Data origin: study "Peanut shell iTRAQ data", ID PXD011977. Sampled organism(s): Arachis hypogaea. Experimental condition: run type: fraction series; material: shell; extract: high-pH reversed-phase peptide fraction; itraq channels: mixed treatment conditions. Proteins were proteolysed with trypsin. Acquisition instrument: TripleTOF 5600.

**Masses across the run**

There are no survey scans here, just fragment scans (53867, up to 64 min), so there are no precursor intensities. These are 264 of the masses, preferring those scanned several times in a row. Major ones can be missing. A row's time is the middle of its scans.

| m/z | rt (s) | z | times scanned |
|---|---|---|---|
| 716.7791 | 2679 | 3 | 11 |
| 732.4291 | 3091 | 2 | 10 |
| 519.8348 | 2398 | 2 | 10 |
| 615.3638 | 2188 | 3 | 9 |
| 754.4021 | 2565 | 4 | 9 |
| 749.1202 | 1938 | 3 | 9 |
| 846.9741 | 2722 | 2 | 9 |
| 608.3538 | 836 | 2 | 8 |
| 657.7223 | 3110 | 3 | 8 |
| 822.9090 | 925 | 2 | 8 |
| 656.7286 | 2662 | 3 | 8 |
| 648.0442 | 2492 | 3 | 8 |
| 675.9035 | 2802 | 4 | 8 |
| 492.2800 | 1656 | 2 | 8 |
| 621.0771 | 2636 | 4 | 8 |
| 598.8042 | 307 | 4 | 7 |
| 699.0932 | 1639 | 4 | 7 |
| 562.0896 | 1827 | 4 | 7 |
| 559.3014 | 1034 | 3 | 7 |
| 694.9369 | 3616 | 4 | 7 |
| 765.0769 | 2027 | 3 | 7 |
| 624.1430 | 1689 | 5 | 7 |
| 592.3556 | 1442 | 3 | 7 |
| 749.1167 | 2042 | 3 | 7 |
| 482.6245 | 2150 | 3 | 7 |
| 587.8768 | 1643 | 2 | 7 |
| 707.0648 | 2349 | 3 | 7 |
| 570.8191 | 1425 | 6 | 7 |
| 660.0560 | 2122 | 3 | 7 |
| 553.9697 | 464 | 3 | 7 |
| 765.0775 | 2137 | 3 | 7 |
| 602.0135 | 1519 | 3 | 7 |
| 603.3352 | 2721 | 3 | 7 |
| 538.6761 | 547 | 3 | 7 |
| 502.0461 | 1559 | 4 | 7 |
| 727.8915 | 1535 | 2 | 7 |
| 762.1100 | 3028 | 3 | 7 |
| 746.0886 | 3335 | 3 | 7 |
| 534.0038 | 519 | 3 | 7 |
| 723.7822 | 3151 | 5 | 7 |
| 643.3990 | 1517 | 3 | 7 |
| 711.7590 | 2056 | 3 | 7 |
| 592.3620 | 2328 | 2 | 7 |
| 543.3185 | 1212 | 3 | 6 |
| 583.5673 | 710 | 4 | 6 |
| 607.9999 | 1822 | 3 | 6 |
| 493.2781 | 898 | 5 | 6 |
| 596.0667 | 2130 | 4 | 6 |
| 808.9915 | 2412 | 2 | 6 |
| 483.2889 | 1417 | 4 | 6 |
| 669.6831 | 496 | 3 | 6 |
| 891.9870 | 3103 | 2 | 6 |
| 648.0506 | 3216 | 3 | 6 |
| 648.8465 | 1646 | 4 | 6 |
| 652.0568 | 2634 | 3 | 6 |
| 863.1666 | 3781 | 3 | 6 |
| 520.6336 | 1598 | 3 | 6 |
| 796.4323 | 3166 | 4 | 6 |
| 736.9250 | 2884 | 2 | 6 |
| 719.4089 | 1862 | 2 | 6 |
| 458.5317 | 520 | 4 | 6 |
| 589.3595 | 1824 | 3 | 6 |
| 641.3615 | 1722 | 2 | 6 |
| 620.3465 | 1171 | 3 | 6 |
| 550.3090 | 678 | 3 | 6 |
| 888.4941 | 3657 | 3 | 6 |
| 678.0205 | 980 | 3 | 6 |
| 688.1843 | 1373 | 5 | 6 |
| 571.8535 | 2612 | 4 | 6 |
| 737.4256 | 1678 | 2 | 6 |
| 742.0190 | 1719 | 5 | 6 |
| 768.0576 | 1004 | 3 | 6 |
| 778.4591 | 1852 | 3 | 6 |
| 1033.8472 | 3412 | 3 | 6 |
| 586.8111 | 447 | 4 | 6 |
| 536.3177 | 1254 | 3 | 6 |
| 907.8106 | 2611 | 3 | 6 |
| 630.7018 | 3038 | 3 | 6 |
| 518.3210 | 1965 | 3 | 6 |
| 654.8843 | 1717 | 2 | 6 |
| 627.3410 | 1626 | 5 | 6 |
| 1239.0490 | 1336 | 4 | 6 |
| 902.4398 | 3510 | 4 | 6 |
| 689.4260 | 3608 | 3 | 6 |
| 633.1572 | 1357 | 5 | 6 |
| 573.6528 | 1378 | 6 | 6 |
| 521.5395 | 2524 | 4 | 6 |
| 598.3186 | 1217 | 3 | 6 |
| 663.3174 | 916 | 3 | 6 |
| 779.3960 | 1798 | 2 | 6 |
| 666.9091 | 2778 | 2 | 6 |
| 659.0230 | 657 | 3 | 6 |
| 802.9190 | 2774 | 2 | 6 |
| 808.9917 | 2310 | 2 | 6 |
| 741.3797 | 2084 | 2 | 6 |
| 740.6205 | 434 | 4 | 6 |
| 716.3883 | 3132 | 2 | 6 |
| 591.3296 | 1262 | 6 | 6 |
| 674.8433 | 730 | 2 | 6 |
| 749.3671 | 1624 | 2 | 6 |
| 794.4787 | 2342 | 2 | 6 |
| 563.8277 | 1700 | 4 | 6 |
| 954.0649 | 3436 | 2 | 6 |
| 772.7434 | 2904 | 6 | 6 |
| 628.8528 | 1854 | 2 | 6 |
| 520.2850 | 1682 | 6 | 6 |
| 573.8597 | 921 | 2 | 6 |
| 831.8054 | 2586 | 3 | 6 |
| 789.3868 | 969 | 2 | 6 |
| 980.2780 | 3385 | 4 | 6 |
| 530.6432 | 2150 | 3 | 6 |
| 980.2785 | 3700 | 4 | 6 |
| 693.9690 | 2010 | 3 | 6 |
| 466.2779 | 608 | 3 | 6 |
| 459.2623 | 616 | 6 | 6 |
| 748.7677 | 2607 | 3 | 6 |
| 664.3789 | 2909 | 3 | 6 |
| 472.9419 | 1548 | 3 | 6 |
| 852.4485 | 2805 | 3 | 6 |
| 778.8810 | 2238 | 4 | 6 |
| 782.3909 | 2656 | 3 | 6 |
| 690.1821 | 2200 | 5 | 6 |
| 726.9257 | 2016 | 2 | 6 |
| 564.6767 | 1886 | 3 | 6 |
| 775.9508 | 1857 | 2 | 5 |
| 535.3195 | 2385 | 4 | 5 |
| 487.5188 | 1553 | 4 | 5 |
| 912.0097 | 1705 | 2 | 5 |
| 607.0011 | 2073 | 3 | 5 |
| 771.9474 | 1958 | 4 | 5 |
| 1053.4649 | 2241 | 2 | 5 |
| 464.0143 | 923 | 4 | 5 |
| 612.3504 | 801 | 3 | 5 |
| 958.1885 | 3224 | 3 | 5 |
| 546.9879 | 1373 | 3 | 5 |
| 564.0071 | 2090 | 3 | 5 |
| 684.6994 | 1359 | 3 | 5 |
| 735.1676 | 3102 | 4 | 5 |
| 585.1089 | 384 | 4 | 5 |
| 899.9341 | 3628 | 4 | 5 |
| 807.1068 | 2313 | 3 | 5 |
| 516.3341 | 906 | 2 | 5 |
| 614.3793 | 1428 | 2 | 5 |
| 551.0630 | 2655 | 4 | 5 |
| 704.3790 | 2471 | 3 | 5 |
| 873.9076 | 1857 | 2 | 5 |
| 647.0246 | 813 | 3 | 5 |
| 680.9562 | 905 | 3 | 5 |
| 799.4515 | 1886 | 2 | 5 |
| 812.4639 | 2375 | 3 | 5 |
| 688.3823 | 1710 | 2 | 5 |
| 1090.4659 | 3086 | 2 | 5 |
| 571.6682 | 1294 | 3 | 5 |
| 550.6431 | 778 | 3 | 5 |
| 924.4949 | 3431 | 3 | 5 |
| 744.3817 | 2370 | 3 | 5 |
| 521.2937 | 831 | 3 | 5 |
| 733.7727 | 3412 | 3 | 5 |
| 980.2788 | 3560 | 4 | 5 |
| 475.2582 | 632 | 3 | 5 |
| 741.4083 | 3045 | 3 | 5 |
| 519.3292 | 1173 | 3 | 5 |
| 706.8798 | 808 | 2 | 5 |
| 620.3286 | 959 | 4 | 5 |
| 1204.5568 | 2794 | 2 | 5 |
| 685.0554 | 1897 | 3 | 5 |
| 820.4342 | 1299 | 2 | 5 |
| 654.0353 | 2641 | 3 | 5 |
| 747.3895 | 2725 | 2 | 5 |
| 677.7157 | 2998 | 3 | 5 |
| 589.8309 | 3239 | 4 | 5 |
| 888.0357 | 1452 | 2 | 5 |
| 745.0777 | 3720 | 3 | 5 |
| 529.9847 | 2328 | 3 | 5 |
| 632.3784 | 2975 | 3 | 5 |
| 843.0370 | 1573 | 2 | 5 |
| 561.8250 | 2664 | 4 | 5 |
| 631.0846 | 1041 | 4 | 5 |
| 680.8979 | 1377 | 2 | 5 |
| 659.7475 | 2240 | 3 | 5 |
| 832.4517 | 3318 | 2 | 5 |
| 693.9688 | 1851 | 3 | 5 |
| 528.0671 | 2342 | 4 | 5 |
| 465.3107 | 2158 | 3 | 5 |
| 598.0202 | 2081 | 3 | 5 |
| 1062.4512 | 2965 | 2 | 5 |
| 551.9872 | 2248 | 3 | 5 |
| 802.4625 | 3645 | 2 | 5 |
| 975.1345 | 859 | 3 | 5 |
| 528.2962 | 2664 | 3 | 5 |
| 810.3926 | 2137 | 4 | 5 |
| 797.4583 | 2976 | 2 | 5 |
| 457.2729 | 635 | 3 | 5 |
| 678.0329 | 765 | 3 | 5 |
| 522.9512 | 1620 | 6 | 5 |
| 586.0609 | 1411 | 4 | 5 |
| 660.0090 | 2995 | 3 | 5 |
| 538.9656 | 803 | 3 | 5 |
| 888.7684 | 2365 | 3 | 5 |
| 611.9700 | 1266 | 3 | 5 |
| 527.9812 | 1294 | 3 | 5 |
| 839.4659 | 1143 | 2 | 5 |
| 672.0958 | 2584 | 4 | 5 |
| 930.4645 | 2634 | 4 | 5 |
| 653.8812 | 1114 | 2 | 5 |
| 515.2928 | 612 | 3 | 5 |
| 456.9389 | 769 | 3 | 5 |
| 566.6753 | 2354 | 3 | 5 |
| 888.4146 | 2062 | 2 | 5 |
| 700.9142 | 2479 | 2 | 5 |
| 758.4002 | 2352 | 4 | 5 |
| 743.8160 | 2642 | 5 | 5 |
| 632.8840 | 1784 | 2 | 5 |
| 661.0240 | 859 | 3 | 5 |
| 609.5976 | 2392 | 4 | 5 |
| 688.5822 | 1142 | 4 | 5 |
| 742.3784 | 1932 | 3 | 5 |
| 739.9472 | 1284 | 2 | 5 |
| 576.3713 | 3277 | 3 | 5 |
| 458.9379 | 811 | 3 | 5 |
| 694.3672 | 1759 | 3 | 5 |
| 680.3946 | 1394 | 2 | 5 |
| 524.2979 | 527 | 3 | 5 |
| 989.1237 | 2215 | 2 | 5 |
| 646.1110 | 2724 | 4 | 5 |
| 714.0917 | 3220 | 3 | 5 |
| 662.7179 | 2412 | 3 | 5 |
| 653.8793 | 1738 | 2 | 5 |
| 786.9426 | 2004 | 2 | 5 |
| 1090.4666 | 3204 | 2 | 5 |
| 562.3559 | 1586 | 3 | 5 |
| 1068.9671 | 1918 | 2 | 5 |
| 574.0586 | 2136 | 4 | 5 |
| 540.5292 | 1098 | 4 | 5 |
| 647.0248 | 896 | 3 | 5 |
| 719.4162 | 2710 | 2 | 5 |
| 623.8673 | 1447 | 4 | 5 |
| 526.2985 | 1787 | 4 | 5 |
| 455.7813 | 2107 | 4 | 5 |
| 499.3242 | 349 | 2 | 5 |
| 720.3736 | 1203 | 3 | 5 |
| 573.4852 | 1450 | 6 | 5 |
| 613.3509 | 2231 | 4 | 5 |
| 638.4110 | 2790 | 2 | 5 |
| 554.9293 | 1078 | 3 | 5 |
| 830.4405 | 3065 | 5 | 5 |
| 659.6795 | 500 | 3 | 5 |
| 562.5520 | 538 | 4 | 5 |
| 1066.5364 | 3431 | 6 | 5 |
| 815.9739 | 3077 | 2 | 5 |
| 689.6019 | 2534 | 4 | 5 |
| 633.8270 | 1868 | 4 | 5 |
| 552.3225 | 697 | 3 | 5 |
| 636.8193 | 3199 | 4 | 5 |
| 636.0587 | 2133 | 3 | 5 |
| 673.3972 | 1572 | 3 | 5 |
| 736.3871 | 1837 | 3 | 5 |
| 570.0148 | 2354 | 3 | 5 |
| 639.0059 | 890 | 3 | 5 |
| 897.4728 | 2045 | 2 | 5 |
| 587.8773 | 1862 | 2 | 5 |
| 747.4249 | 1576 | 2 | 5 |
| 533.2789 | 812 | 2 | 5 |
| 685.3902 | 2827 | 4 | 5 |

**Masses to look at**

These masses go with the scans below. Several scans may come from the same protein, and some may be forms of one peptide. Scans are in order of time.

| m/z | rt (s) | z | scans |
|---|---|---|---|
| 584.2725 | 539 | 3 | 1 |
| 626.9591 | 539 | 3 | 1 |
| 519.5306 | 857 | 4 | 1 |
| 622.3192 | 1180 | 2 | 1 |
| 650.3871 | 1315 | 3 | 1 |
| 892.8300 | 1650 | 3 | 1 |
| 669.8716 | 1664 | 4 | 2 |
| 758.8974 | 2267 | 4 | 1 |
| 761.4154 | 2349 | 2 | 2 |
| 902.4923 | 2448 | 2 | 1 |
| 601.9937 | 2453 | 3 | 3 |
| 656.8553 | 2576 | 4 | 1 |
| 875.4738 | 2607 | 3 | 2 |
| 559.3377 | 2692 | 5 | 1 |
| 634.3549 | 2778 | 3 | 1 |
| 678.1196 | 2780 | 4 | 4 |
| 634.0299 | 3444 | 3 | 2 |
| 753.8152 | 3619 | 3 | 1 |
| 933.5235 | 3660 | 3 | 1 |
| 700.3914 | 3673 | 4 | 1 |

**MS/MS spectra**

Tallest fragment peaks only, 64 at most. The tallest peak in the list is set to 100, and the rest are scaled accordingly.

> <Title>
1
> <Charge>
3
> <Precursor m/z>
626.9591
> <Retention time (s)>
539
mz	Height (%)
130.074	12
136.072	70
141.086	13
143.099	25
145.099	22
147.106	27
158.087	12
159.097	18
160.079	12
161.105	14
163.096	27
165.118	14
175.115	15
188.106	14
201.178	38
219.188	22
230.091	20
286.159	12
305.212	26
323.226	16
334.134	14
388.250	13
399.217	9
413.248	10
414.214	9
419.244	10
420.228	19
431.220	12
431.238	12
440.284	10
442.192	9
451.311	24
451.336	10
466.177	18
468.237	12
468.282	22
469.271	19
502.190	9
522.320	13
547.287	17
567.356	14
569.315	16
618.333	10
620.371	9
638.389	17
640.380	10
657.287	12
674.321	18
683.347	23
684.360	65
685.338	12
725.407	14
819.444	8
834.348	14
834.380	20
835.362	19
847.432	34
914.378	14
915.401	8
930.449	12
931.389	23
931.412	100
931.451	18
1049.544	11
Fragment matches: y(3) +QQR (431.238), y(5) +QD (674.321), y(6) +C(+57.02) (834.348), y(7) +P (931.412), b(1) +(+304.21)-Y (468.282), b(2) +T (569.315), b(3) +D (684.360), y(3)-NH3 (414.214), y(5)-NH3 (657.287), y(7)-NH3 (914.378), b(5)-H2O (930.449), a(1) (440.284), tag ion (305.212)
Candidates: {"(+304.21)-YTDYTPC(+57.02)QDQQR": "almost certain"}
From: a variant or close relative of Methyltransferase (Ahy_B03g062566, A0A444ZUP3)

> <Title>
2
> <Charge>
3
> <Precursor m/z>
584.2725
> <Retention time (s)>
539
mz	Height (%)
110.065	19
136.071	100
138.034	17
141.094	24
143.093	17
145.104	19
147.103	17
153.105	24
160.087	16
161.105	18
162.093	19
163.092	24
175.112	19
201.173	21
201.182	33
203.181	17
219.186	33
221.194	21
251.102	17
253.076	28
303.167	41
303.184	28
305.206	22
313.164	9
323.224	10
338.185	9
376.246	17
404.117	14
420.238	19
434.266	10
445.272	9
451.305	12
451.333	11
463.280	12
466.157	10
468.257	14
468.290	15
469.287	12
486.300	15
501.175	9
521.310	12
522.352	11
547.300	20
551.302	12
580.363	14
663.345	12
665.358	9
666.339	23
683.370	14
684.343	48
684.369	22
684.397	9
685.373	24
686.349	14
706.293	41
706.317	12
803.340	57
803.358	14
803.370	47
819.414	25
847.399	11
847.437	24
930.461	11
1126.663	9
Fragment matches: y(5) (706.293), y(6) +P (803.340), b(3) +(+304.21)-YTD (684.343), b(4) +Y (847.399), b(3)-H2O (666.339), b(5)-H2O (930.461), a(4) (819.414)
Candidates: {"(+304.21)-YTDYTPC(+57.02)QDQR": "highly likely"}
From: Methyltransferase (Ahy_B03g062566, A0A444ZUP3)

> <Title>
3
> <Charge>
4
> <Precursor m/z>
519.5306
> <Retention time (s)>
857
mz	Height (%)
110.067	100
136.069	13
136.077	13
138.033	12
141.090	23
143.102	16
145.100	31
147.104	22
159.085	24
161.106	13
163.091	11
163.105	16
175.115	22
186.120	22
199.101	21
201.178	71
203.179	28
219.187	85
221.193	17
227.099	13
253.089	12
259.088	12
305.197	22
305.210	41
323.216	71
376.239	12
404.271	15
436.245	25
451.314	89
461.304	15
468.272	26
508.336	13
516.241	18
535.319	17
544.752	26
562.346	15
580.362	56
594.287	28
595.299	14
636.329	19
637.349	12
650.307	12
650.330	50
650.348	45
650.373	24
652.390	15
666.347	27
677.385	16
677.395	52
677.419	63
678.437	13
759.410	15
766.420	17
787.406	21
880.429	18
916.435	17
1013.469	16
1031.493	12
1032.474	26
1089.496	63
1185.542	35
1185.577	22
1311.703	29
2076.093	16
Fragment matches: y(1) +K(+304.21) (451.314), y(2) +E (580.362), y(3) +P (677.419), b(1) +(+304.21)-M (436.245), b(2) +V (535.319), b(3) +D (650.348), b(4) +H (787.406), b(5) +E (916.435), b(6) +D (1031.493), b(6)^2 (516.241), b(7)^2 +G (544.752), b(8) +P (1185.542), y(2)-H2O (562.346), b(6)-H2O (1013.469), a(4) (759.410), tag ion (305.210)
Candidates: {"(+304.21)-MVDHEDGPLVPEK(+304.21) picked at isotope +1": "almost certain"}
From: Methyltransferase (Ahy_B03g062566, A0A444ZUP3)

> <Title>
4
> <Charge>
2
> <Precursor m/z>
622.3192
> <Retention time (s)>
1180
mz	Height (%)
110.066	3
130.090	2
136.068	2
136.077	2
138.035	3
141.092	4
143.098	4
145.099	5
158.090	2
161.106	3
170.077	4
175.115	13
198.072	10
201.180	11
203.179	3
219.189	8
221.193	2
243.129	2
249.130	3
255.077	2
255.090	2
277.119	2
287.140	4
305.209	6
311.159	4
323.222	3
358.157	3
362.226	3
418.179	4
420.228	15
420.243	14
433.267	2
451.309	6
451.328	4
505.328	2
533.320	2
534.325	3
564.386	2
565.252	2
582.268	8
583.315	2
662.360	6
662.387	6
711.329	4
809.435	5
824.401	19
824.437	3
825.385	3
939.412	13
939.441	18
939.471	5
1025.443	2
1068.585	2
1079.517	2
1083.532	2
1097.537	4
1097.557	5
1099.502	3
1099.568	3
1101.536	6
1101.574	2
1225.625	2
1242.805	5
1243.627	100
Fragment matches: y(4) (582.268), y(6) +IE (824.401), b(1) +(+304.21)-D (420.243), b(2) +I (533.320), b(3) +E (662.360), b(4) +F (809.435), y(1)-NH3 (158.090), y(2)-NH3 (287.140), y(3)-NH3 (418.179), y(4)-NH3 (565.252), a(2) (505.328), prec (1243.627)
Candidates: {"(+304.21)-DIEFMER": "highly likely"}
From: Obg-like ATPase 1 (Ahy_B04g069871, A0A444ZDX5)

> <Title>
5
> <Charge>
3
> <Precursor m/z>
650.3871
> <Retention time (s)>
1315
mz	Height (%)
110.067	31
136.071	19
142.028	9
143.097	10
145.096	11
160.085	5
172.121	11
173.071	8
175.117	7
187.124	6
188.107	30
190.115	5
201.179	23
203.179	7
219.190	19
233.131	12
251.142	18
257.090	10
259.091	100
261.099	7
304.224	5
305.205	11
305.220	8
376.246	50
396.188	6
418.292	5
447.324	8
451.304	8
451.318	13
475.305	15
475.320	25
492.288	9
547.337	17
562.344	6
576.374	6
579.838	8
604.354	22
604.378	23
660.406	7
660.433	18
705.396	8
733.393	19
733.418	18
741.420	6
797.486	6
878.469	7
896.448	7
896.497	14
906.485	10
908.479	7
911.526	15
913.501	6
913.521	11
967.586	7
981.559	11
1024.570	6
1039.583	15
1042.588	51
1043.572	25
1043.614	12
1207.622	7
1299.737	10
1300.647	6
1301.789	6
Fragment matches: y(1) +K(+304.21) (451.318), y(6) (967.586), b(1) +(+304.21)-L (418.292), b(2) +E (547.337), b(3) +L (660.433), b(4) +H (797.486), b(5) +N (911.526), b(7) +AG (1039.583), b(9) +FL (1299.737), y(2)-NH3 (562.344)
Candidates: {"(+304.21)-LELHNAGFLAQK(+304.21)": "highly likely"}
From: urease (Ahy_A10g050566, A0A445B9Q6)

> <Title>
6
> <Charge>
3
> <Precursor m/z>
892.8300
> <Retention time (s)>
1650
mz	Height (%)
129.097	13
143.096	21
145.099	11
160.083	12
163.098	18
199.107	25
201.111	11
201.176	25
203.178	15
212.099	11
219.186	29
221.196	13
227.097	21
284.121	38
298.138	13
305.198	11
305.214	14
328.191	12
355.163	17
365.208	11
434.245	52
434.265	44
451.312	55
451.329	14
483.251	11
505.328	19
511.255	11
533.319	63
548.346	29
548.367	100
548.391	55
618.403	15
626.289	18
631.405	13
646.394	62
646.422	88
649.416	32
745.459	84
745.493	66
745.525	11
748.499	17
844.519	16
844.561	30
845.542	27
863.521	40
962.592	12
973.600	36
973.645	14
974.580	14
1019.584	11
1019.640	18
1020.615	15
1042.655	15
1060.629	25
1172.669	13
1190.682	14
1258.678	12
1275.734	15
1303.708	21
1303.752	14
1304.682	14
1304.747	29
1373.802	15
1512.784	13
Fragment matches: y(1) +K(+304.21) (451.312), y(2) +P (548.367), y(3) +T (649.416), y(4) +V (748.499), y(5) +D (863.521), y(6) +V (962.592), y(7) +G (1019.584), b(1) +(+304.21)-E (434.265), b(2) +V (533.319), b(3) +L (646.422), b(4) +V (745.493), b(5) +V (844.561), b(6) +E (973.600), b(7) +S (1060.629), b(9) +EN (1303.708), y(3)-H2O (631.405), y(10)-H2O (1258.678), b(11)-NH3 (1512.784), a(2) (505.328), a(3) (618.403), int. VVE (328.191), int. PEGA (355.163), int. PEGAGV (511.255), tag ion (305.214)
Candidates: {"(+304.21)-EVLVVESENPEGAGVDVTPK(+304.21)": "almost certain"}
From: Peptidase S9 prolyl oligopeptidase catalytic domain-containing protein (Ahy_A01g004743, A0A445EWY5)

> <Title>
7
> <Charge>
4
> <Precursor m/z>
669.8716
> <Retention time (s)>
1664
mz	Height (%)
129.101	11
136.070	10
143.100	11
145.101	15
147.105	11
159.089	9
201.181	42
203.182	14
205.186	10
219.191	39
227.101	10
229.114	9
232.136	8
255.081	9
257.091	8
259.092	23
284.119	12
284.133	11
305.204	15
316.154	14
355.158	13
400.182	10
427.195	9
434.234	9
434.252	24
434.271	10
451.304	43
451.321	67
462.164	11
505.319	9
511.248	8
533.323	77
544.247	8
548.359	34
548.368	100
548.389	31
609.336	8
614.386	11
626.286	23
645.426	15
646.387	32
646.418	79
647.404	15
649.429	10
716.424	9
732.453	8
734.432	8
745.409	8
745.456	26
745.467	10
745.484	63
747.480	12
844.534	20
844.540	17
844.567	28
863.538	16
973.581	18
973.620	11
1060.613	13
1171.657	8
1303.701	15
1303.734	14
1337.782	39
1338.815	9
Same neutral mass as scan 6, at another charge and at about the same time. Shared peaks include that scan's b(3), b(4), b(6), b(7), b(9), y(1), y(2) and y(3).
Fragment matches: y(1) +K(+304.21) (451.321), y(2) +P (548.368), y(3) +T (649.429), b(1) +(+304.21)-E (434.252), b(2) +V (533.323), b(3) +L (646.418), b(4) +V (745.484), b(5) +V (844.540), b(6) +E (973.581), b(7) +S (1060.613), b(9) +EN (1303.701), b(8)-H2O (1171.657), a(2) (505.319), int. PEGA (355.158), int. PEGAGV (511.248)
Candidates: {"(+304.21)-EVLVVESENPEGAGVDVTPK(+304.21)": "almost certain"}
From: Peptidase S9 prolyl oligopeptidase catalytic domain-containing protein (Ahy_A01g004743, A0A445EWY5)

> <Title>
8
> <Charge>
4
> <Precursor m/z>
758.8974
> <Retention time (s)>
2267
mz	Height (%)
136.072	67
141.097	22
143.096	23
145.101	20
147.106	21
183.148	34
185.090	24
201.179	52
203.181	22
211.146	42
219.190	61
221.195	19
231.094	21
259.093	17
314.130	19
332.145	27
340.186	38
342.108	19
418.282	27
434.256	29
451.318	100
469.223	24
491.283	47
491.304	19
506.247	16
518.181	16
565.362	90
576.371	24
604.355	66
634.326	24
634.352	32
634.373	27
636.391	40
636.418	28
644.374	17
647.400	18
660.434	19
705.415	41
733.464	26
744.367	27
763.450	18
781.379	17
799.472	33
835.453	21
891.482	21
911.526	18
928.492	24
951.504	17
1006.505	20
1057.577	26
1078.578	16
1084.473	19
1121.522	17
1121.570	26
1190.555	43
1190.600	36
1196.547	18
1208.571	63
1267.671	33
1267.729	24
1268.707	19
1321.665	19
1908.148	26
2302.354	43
Fragment matches: y(1) +K(+304.21) (451.318), y(2) +N (565.362), y(3) +A (636.391), y(4) +Y (799.472), y(5) +E (928.492), y(8) +PLE (1267.671), y(8)^2 (634.352), b(1) +(+304.21)-E (434.256), b(2) +G (491.283), b(3) +I (604.355), b(4) +T (705.415), b(6) +GE (891.482), b(7) +D (1006.505), b(8) +D (1121.522), b(9) +S (1208.571), b(10) +L (1321.665), b(9)-H2O (1190.555), a(3) (576.371), int. TTE (332.145), int. EIP (340.186)
Candidates: {"(+304.21)-EGITGEDDSLTTEIPLEEYANK(+304.21)": "almost certain"}
From: urease (Ahy_A10g050566, A0A445B9Q6)

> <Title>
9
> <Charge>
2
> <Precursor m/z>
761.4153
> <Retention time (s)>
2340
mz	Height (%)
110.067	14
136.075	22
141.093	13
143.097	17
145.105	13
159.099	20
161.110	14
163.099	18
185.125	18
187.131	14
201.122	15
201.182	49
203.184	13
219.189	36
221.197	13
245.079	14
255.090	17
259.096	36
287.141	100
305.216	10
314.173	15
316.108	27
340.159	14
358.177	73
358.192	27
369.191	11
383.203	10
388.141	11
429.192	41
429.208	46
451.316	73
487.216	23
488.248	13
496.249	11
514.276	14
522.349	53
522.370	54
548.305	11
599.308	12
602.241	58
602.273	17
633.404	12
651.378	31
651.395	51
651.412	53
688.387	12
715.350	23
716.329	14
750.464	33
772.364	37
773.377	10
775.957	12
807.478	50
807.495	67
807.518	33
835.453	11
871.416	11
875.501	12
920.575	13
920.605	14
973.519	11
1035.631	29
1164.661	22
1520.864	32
Fragment matches: y(1) +K(+304.21) (451.316), y(2) +A (522.349), y(3) +E (651.395), y(4) +V (750.464), y(5) +G (807.495), y(6) +L (920.575), y(8) +ED (1164.661), b(2) +(+42.01)-ML (287.141), b(3) +A (358.177), b(4) +E (487.216), b(5) +D (602.241), b(7) +LG (772.364), b(8) +V (871.416)
Candidates: {"(+42.01)-MLAEDLGVEAK(+304.21)": "almost certain"}
From: KIB1-4 beta-propeller domain-containing protein (Ahy_A05g021764, A0A445CYL2)

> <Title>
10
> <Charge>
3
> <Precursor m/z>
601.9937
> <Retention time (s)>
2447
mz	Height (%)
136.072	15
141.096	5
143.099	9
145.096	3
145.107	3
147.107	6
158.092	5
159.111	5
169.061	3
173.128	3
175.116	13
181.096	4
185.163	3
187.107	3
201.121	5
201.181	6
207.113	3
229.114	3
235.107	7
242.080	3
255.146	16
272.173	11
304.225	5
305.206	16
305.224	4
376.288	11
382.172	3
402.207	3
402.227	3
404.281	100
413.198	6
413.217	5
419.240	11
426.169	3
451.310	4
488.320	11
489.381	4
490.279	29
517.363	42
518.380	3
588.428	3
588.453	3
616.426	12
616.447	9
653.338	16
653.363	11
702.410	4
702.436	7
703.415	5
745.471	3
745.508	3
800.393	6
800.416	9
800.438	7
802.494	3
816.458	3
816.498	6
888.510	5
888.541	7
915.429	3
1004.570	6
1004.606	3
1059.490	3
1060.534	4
Fragment matches: y(1) +R (175.116), y(2) +P (272.173), y(3) +F (419.240), y(4) +A (490.279), y(5) +Y (653.338), y(6) +F (800.416), y(7) +D (915.429), y(9) +GS (1059.490), b(1) +(+304.21)-V (404.281), b(2) +L (517.363), b(3) +V (616.426), b(4) +E (745.471), b(5) +G (802.494), b(7) +SD (1004.570), y(1)-NH3 (158.092), y(2)-NH3 (255.146), y(3)-NH3 (402.207), a(1) (376.288), a(3) (588.428), int. YA-CO (207.113), int. YA (235.107), int. FYA (382.172)
Candidates: {"(+304.21)-VLVEGSDFYAFPR": "almost certain"}
From: Peptidase S9 prolyl oligopeptidase catalytic domain-containing protein (Ahy_A01g004743, A0A445EWY5)

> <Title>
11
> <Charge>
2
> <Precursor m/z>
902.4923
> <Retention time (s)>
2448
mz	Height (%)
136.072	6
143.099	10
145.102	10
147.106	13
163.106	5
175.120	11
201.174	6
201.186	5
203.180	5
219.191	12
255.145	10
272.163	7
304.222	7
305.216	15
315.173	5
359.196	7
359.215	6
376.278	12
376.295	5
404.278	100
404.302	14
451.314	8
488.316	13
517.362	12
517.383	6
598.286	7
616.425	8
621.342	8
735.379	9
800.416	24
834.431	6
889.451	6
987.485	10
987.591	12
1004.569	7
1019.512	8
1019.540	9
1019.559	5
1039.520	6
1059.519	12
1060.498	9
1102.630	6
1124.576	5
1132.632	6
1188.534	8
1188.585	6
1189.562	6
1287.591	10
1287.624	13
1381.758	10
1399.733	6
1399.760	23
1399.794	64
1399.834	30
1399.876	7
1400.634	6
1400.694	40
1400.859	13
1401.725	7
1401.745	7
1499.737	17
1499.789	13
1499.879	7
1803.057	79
The same neutral mass as scan 10, in a different charge state and at about the same time. Recurring here: that scan's b(1), b(2), b(3), b(7), y(1) and y(6).
Fragment matches: y(1) +R (175.120), y(6) (800.416), y(10) (1188.534), y(11) +V (1287.591), y(12) +L (1400.694), b(1) +(+304.21)-V (404.278), b(2) +L (517.362), b(3) +V (616.425), b(7) (1004.569), y(2)-NH3 (255.145), tag ion (305.216)
Candidates: {"(+304.21)-VLVEGSDFYAFPR": "highly likely"}
From: Peptidase S9 prolyl oligopeptidase catalytic domain-containing protein (Ahy_A01g004743, A0A445EWY5)

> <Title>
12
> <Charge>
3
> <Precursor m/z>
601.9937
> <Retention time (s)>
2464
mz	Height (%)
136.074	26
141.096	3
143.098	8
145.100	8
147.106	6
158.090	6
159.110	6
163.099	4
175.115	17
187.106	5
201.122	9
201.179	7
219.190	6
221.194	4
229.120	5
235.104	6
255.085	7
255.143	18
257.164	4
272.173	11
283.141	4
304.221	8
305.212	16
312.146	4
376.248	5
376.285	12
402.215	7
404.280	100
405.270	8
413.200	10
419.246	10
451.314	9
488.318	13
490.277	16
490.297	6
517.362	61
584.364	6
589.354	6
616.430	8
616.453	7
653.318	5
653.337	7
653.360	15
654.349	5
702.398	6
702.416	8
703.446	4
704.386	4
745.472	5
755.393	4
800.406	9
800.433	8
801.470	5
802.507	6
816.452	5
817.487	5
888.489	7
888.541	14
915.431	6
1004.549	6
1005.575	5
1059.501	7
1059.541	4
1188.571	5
Same precursor as scan 10 and at about the same time. Recurring here: that scan's y(1), y(2), y(3), y(4), y(5), y(6), y(7) and y(9).
Fragment matches: y(1) +R (175.115), y(2) +P (272.173), y(3) +F (419.246), y(4) +A (490.277), y(5) +Y (653.337), y(6) +F (800.406), y(7) +D (915.431), y(9) +GS (1059.501), b(1) +(+304.21)-V (404.280), b(2) +L (517.362), b(3) +V (616.430), b(4) +E (745.472), b(5) +G (802.507), b(7) +SD (1004.549), y(1)-NH3 (158.090), y(2)-NH3 (255.143), y(3)-NH3 (402.215), a(1) (376.285), immonium Y (136.074), tag ion (305.212)
Candidates: {"(+304.21)-VLVEGSDFYAFPR": "almost certain"}
From: Peptidase S9 prolyl oligopeptidase catalytic domain-containing protein (Ahy_A01g004743, A0A445EWY5)

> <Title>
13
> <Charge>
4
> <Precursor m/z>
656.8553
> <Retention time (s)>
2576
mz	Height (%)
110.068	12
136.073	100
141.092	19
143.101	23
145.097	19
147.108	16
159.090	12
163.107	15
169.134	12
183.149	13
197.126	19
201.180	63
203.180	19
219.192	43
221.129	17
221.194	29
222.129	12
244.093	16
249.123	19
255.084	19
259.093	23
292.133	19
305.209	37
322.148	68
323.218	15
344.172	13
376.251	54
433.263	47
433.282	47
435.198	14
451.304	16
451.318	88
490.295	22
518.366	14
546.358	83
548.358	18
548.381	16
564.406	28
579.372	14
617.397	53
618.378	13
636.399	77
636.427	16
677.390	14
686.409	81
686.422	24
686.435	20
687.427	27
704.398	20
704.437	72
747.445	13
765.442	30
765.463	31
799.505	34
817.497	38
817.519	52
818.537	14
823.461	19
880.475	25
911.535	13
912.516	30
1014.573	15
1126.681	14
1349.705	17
Fragment matches: y(1) +K(+304.21) (451.318), y(2) +Q (579.372), y(3) +G (636.399), y(4) +E (765.442), y(5) +F (912.516), b(1) +(+304.21)-A (376.251), b(3) +GL (546.358), b(4) +A (617.397), b(5) +S (704.437), b(6) +L (817.519), y(4)-H2O (747.445), b(5)-H2O (686.409), b(6)-H2O (799.505), b(11)-H2O (1349.705), a(3) (518.366), int. TF-CO (221.129), int. QD (244.093), int. TF (249.123), int. YQ (292.133), immonium Y (136.073)
Candidates: {"(+304.21)-AGLASLYQDGSMLTFEGQK(+304.21)": "almost certain"}
From: histidine kinase (Ahy_A03g010155, A0A445DLE0)

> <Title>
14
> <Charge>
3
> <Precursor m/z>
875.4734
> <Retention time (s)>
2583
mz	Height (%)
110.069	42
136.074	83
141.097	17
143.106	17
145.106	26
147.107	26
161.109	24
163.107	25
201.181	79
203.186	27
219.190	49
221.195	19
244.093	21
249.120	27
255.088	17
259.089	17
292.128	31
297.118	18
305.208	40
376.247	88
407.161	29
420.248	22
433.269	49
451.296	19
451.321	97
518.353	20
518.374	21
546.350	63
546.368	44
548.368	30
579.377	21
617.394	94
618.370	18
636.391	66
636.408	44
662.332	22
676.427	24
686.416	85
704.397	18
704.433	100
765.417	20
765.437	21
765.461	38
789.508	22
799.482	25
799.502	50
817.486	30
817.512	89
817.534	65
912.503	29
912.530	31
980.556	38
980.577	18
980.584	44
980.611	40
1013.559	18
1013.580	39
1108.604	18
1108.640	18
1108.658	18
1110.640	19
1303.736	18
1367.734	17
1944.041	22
Same neutral mass as scan 13, in a different charge state and at about the same time. Shared peaks include that scan's b(4), b(5), b(6), y(1), y(2), y(3), y(4) and y(5).
Fragment matches: y(1) +K(+304.21) (451.321), y(2) +Q (579.377), y(3) +G (636.391), y(4) +E (765.437), y(5) +F (912.503), y(6) +T (1013.559), b(1) +(+304.21)-A (376.247), b(2) +G (433.269), b(3) +L (546.350), b(4) +A (617.394), b(5) +S (704.433), b(6) +L (817.512), b(7) +Y (980.577), b(8) +Q (1108.640), b(11) +DGS (1367.734), b(5)-H2O (686.416), b(6)-H2O (799.502), a(3) (518.353), a(5) (676.427), int. QD (244.093), int. YQ (292.128), immonium Y (136.074)
Candidates: {"(+304.21)-AGLASLYQDGSMLTFEGQK(+304.21)": "almost certain"}
From: histidine kinase (Ahy_A03g010155, A0A445DLE0)

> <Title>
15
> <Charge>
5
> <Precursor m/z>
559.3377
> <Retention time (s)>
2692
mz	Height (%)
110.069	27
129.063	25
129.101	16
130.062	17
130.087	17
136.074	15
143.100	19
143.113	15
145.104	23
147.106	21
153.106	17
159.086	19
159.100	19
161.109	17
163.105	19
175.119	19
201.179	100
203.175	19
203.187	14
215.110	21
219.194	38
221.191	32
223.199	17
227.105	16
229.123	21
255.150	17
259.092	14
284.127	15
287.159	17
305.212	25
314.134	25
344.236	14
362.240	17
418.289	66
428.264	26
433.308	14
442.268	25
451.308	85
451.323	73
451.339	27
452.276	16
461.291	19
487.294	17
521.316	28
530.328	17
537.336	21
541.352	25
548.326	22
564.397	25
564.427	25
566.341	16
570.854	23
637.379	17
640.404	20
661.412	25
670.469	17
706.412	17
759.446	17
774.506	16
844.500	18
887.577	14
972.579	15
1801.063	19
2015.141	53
Fragment matches: y(1) +K(+304.21) (451.323), y(2) +I (564.397), b(1) +(+304.21)-I (418.289), b(7)^2 (521.316), b(8)^2 +V (570.854), b(13) (1801.063), b(15) +VD (2015.141), y(1)-H2O (433.308), tag ion (305.212)
Candidates: {"(+304.21)-ILRPEGAVIFRDEVDTLIK(+304.21)": "highly likely"}
From: Methyltransferase (Ahy_B03g062566, A0A444ZUP3)

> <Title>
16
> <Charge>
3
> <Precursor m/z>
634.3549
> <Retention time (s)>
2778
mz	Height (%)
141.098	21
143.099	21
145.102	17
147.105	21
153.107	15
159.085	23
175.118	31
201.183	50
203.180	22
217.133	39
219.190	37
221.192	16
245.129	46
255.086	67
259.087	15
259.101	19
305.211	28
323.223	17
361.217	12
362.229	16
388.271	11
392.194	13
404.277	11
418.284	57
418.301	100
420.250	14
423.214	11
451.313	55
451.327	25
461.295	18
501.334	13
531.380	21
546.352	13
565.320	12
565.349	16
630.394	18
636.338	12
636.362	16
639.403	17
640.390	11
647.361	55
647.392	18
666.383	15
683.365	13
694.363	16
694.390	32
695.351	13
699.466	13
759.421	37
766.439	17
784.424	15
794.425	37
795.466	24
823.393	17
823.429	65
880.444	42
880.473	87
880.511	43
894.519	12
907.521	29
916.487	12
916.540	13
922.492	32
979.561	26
Fragment matches: y(1) +R (175.118), y(3) +SV (361.217), y(5) +FQ (636.338), y(7) +PF (880.473), b(1) +(+304.21)-L (418.301), b(3) +M(+15.99)E (694.363), b(4) +E (823.429), b(5) +V (922.492), b(2)-CH4SO (501.334), b(4)-CH4SO (759.421), a(3) (666.383), int. PFF (392.194), tag ion (305.211)
Candidates: {"(+304.21)-LM(+15.99)EEVVPFFQSVR": "highly likely"}
From: UDP-arabinopyranose mutase (Ahy_A04g018072, A0A445DCU5)

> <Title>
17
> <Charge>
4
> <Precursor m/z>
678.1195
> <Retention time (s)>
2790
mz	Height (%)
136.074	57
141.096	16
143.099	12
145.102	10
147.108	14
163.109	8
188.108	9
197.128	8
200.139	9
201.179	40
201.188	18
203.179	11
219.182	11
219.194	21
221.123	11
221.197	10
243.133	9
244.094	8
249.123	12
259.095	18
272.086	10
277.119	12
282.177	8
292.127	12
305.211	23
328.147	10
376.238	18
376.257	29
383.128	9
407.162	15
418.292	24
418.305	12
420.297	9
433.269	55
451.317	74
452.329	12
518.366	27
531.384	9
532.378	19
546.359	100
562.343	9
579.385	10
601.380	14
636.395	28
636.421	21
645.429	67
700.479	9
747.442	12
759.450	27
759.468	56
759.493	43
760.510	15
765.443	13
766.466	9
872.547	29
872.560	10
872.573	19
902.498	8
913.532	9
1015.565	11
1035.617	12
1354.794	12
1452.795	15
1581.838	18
Fragment matches: y(1) +K(+304.21) (451.317), y(2) +Q (579.385), y(3) +G (636.395), y(4) +E (765.443), b(1) +(+304.21)-A (376.257), b(2) +G (433.269), b(3) +L (546.359), b(4) +V (645.429), b(5) +N (759.468), b(6) +L (872.547), b(7) +Y (1035.617), y(2)-NH3 (562.343), y(4)-H2O (747.442), a(3) (518.366), int. QD (244.094), int. TF (249.123), int. FE (277.119), immonium Y (136.074), tag ion (305.211)
Candidates: {"(+304.21)-AGLVNLYQDSSMLTFEGQK(+304.21)": "almost certain"}
From: histidine kinase (Ahy_A03g010155, A0A445DLE0)

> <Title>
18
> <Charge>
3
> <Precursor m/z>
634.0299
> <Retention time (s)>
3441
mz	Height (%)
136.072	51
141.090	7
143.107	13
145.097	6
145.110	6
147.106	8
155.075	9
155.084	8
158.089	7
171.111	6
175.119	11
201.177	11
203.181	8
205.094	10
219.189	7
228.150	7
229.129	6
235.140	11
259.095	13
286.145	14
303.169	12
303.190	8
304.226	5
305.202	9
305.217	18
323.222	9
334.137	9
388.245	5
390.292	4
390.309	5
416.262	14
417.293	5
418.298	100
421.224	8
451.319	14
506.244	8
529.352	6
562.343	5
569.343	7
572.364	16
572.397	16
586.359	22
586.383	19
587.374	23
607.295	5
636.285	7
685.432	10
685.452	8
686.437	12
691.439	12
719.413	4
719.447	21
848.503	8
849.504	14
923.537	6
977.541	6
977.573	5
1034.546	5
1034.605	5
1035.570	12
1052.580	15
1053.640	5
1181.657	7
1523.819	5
Fragment matches: y(1) +R (175.119), y(4) +IGA (416.262), y(5) +L (529.352), y(6) +G (586.359), y(7) +V (685.432), y(8) +Y (848.503), y(9) +E (977.541), y(10) +G (1034.546), b(1) +(+304.21)-L (418.298), b(3) +PG (572.364), b(4) +F (719.447), b(6) +FG (923.537), b(7) +E (1052.580), y(2)-NH3 (229.129), y(6)-NH3 (569.343), a(1) (390.309), int. PGFFG (506.244)
Candidates: {"(+304.21)-LPGFFGEYVGLIGAR": "almost certain"}
From: 3-hydroxyisobutyryl-CoA hydrolase (Ahy_A09g045894, A0A445BND1)

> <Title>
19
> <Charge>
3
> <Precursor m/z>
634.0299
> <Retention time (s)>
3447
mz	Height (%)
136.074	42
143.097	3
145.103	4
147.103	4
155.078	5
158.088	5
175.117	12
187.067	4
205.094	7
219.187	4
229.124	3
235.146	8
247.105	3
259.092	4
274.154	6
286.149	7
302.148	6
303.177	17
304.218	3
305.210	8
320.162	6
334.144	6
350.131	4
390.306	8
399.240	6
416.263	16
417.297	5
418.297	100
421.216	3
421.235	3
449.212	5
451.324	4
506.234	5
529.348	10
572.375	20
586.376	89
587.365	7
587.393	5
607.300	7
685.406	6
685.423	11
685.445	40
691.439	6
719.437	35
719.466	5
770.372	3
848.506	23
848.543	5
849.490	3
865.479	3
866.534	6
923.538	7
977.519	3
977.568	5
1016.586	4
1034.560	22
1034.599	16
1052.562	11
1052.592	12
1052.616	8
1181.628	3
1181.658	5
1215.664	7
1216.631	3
Same precursor as scan 18 and at about the same time. The peaks in common include scan 18's b(6), b(7), y(1), y(4), y(5), y(7), y(8) and y(10).
Fragment matches: y(1) +R (175.117), y(3) +GA (303.177), y(4) +I (416.263), y(5) +L (529.348), y(6) +G (586.376), y(7) +V (685.445), y(8) +Y (848.506), y(10) +GE (1034.560), y(11) +F (1181.628), b(1) +(+304.21)-L (418.297), b(3) +PG (572.375), b(4) +F (719.437), b(6) +FG (923.538), b(7) +E (1052.562), y(3)-NH3 (286.149), y(4)-NH3 (399.240), a(1) (390.306), int. PGF (302.148), int. YVG (320.162), immonium Y (136.074)
Candidates: {"(+304.21)-LPGFFGEYVGLIGAR": "almost certain"}
From: 3-hydroxyisobutyryl-CoA hydrolase (Ahy_A09g045894, A0A445BND1)

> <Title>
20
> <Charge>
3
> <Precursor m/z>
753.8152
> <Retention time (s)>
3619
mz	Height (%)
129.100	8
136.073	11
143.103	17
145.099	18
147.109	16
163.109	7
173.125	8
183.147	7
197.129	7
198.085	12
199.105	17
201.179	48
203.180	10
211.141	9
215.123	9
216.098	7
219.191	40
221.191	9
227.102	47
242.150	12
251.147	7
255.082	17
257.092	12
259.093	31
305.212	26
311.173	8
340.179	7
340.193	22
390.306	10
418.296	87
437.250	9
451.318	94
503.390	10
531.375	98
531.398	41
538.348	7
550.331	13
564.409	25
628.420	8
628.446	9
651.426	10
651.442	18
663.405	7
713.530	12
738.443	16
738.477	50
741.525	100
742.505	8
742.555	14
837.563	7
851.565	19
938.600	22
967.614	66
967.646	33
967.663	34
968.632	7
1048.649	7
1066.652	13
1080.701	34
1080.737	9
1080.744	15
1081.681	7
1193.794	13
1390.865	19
Fragment matches: y(1) +K(+304.21) (451.318), y(2) +I (564.409), y(3) +S (651.442), y(4) +S (738.477), y(5) +I (851.565), y(6) +S (938.600), y(7) +Q (1066.652), b(1) +(+304.21)-L (418.296), b(2) +L (531.375), b(3) +P (628.446), b(4) +L (741.525), b(6) +PE (967.614), b(7) +L (1080.701), b(8) +L (1193.794), y(7)-H2O (1048.649), b(10)-H2O (1390.865), a(1) (390.306), a(2) (503.390), a(4) (713.530), int. QS (216.098), int. LQ (242.150), int. LPE (340.193), int. PLPEL (550.331)
Candidates: {"(+304.21)-LLPLPELLQSISSIK(+304.21)": "almost certain"}
From: KIB1-4 beta-propeller domain-containing protein (Ahy_A05g021764, A0A445CYL2)

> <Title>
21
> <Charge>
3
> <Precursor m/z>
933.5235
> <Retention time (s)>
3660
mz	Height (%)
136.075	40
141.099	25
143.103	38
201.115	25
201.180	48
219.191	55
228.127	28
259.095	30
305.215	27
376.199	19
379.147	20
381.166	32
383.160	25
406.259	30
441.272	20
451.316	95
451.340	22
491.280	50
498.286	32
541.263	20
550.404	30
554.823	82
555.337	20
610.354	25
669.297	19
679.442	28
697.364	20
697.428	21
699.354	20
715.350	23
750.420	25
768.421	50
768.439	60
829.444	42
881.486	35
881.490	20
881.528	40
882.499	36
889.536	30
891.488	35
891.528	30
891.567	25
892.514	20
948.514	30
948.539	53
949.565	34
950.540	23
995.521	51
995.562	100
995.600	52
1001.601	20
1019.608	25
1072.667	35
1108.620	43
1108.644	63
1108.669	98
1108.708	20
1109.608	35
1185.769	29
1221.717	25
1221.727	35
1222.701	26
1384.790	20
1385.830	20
Fragment matches: y(1) +K(+304.21) (451.316), y(3) +EV (679.442), y(6) +GPD (948.539), b(1) +(+304.21)-T (406.259), b(3) +GF (610.354), b(5) +SA (768.421), b(6) +I (881.490), b(7) +N (995.562), b(8) +L (1108.620), b(9) +I (1221.717), b(10) +Y (1384.790), y(10)-NH3^2 (699.354), b(5)-H2O (750.420), immonium Y (136.075), tag ion (305.215)
Candidates: {"(+304.21)-TGFSAINLIYFFTAGPDEVK(+304.21)": "almost certain"}
From: Obg-like ATPase 1 (Ahy_B04g069871, A0A444ZDX5)

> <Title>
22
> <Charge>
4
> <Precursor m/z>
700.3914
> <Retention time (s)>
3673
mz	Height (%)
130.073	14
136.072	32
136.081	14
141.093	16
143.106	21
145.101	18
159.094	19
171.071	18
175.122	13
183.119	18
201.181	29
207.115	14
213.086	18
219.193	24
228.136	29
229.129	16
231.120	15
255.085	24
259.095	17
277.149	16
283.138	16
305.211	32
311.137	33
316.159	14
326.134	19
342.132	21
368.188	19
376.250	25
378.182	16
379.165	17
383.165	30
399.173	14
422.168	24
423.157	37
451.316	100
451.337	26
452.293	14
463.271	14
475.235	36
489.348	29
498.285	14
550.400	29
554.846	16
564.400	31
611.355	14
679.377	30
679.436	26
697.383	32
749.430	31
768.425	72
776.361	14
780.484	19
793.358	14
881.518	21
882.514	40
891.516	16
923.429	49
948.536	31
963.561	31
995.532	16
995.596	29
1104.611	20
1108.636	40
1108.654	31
Same neutral mass as scan 21, at another charge and at about the same time. The peaks in common include scan 21's b(5), b(8), y(1), y(3) and y(6).
Fragment matches: y(1) +K(+304.21) (451.316), y(2) +V (550.400), y(3) +E (679.436), y(5) +PD (891.516), y(6) +G (948.536), b(4) (697.383), b(5) +A (768.425), b(6) +I (881.518), b(7) +N (995.532), b(8) +L (1108.636), b(4)-H2O (679.377), int. PDE (342.132)
Candidates: {"(+304.21)-TGFSAINLIYFFTAGPDEVK(+304.21)": "highly likely"}
From: Obg-like ATPase 1 (Ahy_B04g069871, A0A444ZDX5)

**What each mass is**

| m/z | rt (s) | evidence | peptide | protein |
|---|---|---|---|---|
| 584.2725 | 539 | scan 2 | (+304.21)-YTDYTPC(+57.02)QDQR | Methyltransferase (A0A444ZUP3) |
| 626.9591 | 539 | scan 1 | (+304.21)-YTDYTPC(+57.02)QDQQR | a variant or close relative of Methyltransferase (A0A444ZUP3) |
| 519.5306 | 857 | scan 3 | (+304.21)-MVDHEDGPLVPEK(+304.21) picked at isotope +1 | Methyltransferase (A0A444ZUP3) |
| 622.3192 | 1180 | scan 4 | (+304.21)-DIEFMER | Obg-like ATPase 1 (A0A444ZDX5) |
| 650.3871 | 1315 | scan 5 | (+304.21)-LELHNAGFLAQK(+304.21) | urease (A0A445B9Q6) |
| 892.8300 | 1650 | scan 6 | (+304.21)-EVLVVESENPEGAGVDVTPK(+304.21) | Peptidase S9 prolyl oligopeptidase catalytic domain-containing protein (A0A445EWY5) |
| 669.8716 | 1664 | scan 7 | (+304.21)-EVLVVESENPEGAGVDVTPK(+304.21) | Peptidase S9 prolyl oligopeptidase catalytic domain-containing protein (A0A445EWY5) |
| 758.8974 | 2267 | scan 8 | (+304.21)-EGITGEDDSLTTEIPLEEYANK(+304.21) | urease (A0A445B9Q6) |
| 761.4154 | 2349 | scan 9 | (+42.01)-MLAEDLGVEAK(+304.21) | KIB1-4 beta-propeller domain-containing protein (A0A445CYL2) |
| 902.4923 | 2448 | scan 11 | (+304.21)-VLVEGSDFYAFPR | Peptidase S9 prolyl oligopeptidase catalytic domain-containing protein (A0A445EWY5) |
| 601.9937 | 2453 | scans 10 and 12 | (+304.21)-VLVEGSDFYAFPR | Peptidase S9 prolyl oligopeptidase catalytic domain-containing protein (A0A445EWY5) |
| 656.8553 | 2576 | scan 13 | (+304.21)-AGLASLYQDGSMLTFEGQK(+304.21) | histidine kinase (A0A445DLE0) |
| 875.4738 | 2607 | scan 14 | (+304.21)-AGLASLYQDGSMLTFEGQK(+304.21) | histidine kinase (A0A445DLE0) |
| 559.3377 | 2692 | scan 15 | (+304.21)-ILRPEGAVIFRDEVDTLIK(+304.21) | Methyltransferase (A0A444ZUP3) |
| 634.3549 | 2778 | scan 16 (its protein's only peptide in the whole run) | (+304.21)-LM(+15.99)EEVVPFFQSVR | UDP-arabinopyranose mutase (A0A445DCU5) (rests on one peptide) |
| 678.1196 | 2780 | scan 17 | (+304.21)-AGLVNLYQDSSMLTFEGQK(+304.21) | histidine kinase (A0A445DLE0) |
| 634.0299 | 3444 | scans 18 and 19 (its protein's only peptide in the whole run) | (+304.21)-LPGFFGEYVGLIGAR | 3-hydroxyisobutyryl-CoA hydrolase (A0A445BND1) (rests on one peptide) |
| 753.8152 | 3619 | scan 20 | (+304.21)-LLPLPELLQSISSIK(+304.21) | KIB1-4 beta-propeller domain-containing protein (A0A445CYL2) |
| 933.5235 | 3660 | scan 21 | (+304.21)-TGFSAINLIYFFTAGPDEVK(+304.21) | Obg-like ATPase 1 (A0A444ZDX5) |
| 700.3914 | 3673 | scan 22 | (+304.21)-TGFSAINLIYFFTAGPDEVK(+304.21) | Obg-like ATPase 1 (A0A444ZDX5) |

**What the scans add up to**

- Scans 1, 2, 3 and 15: 4 peptides of Methyltransferase (Ahy_B03g062566, A0A444ZUP3) or of its close relatives.
- Scans 4, 21 and 22: 2 peptides of Obg-like ATPase 1 (Ahy_B04g069871, A0A444ZDX5). These scans cover residues 158-164 and 297-316 of its 394 residues.
- Scans 5 and 8: 2 peptides of urease (Ahy_A10g050566, A0A445B9Q6). These scans cover residues 63-74 and 311-332 of its 905 residues.
- Scans 6, 7, 10, 11 and 12: 2 peptides of Peptidase S9 prolyl oligopeptidase catalytic domain-containing protein (Ahy_A01g004743, A0A445EWY5). These scans cover residues 56-75 and 179-191 of its 675 residues.
- Scans 9 and 20: 2 peptides of KIB1-4 beta-propeller domain-containing protein (Ahy_A05g021764, A0A445CYL2). These scans cover residues 1-11 and 21-35 of its 1040 residues.
- Scans 13, 14 and 17: 2 peptides of histidine kinase (Ahy_A03g010155, A0A445DLE0). These scans cover residues 1122-1140 and 1275-1293 of its 1375 residues.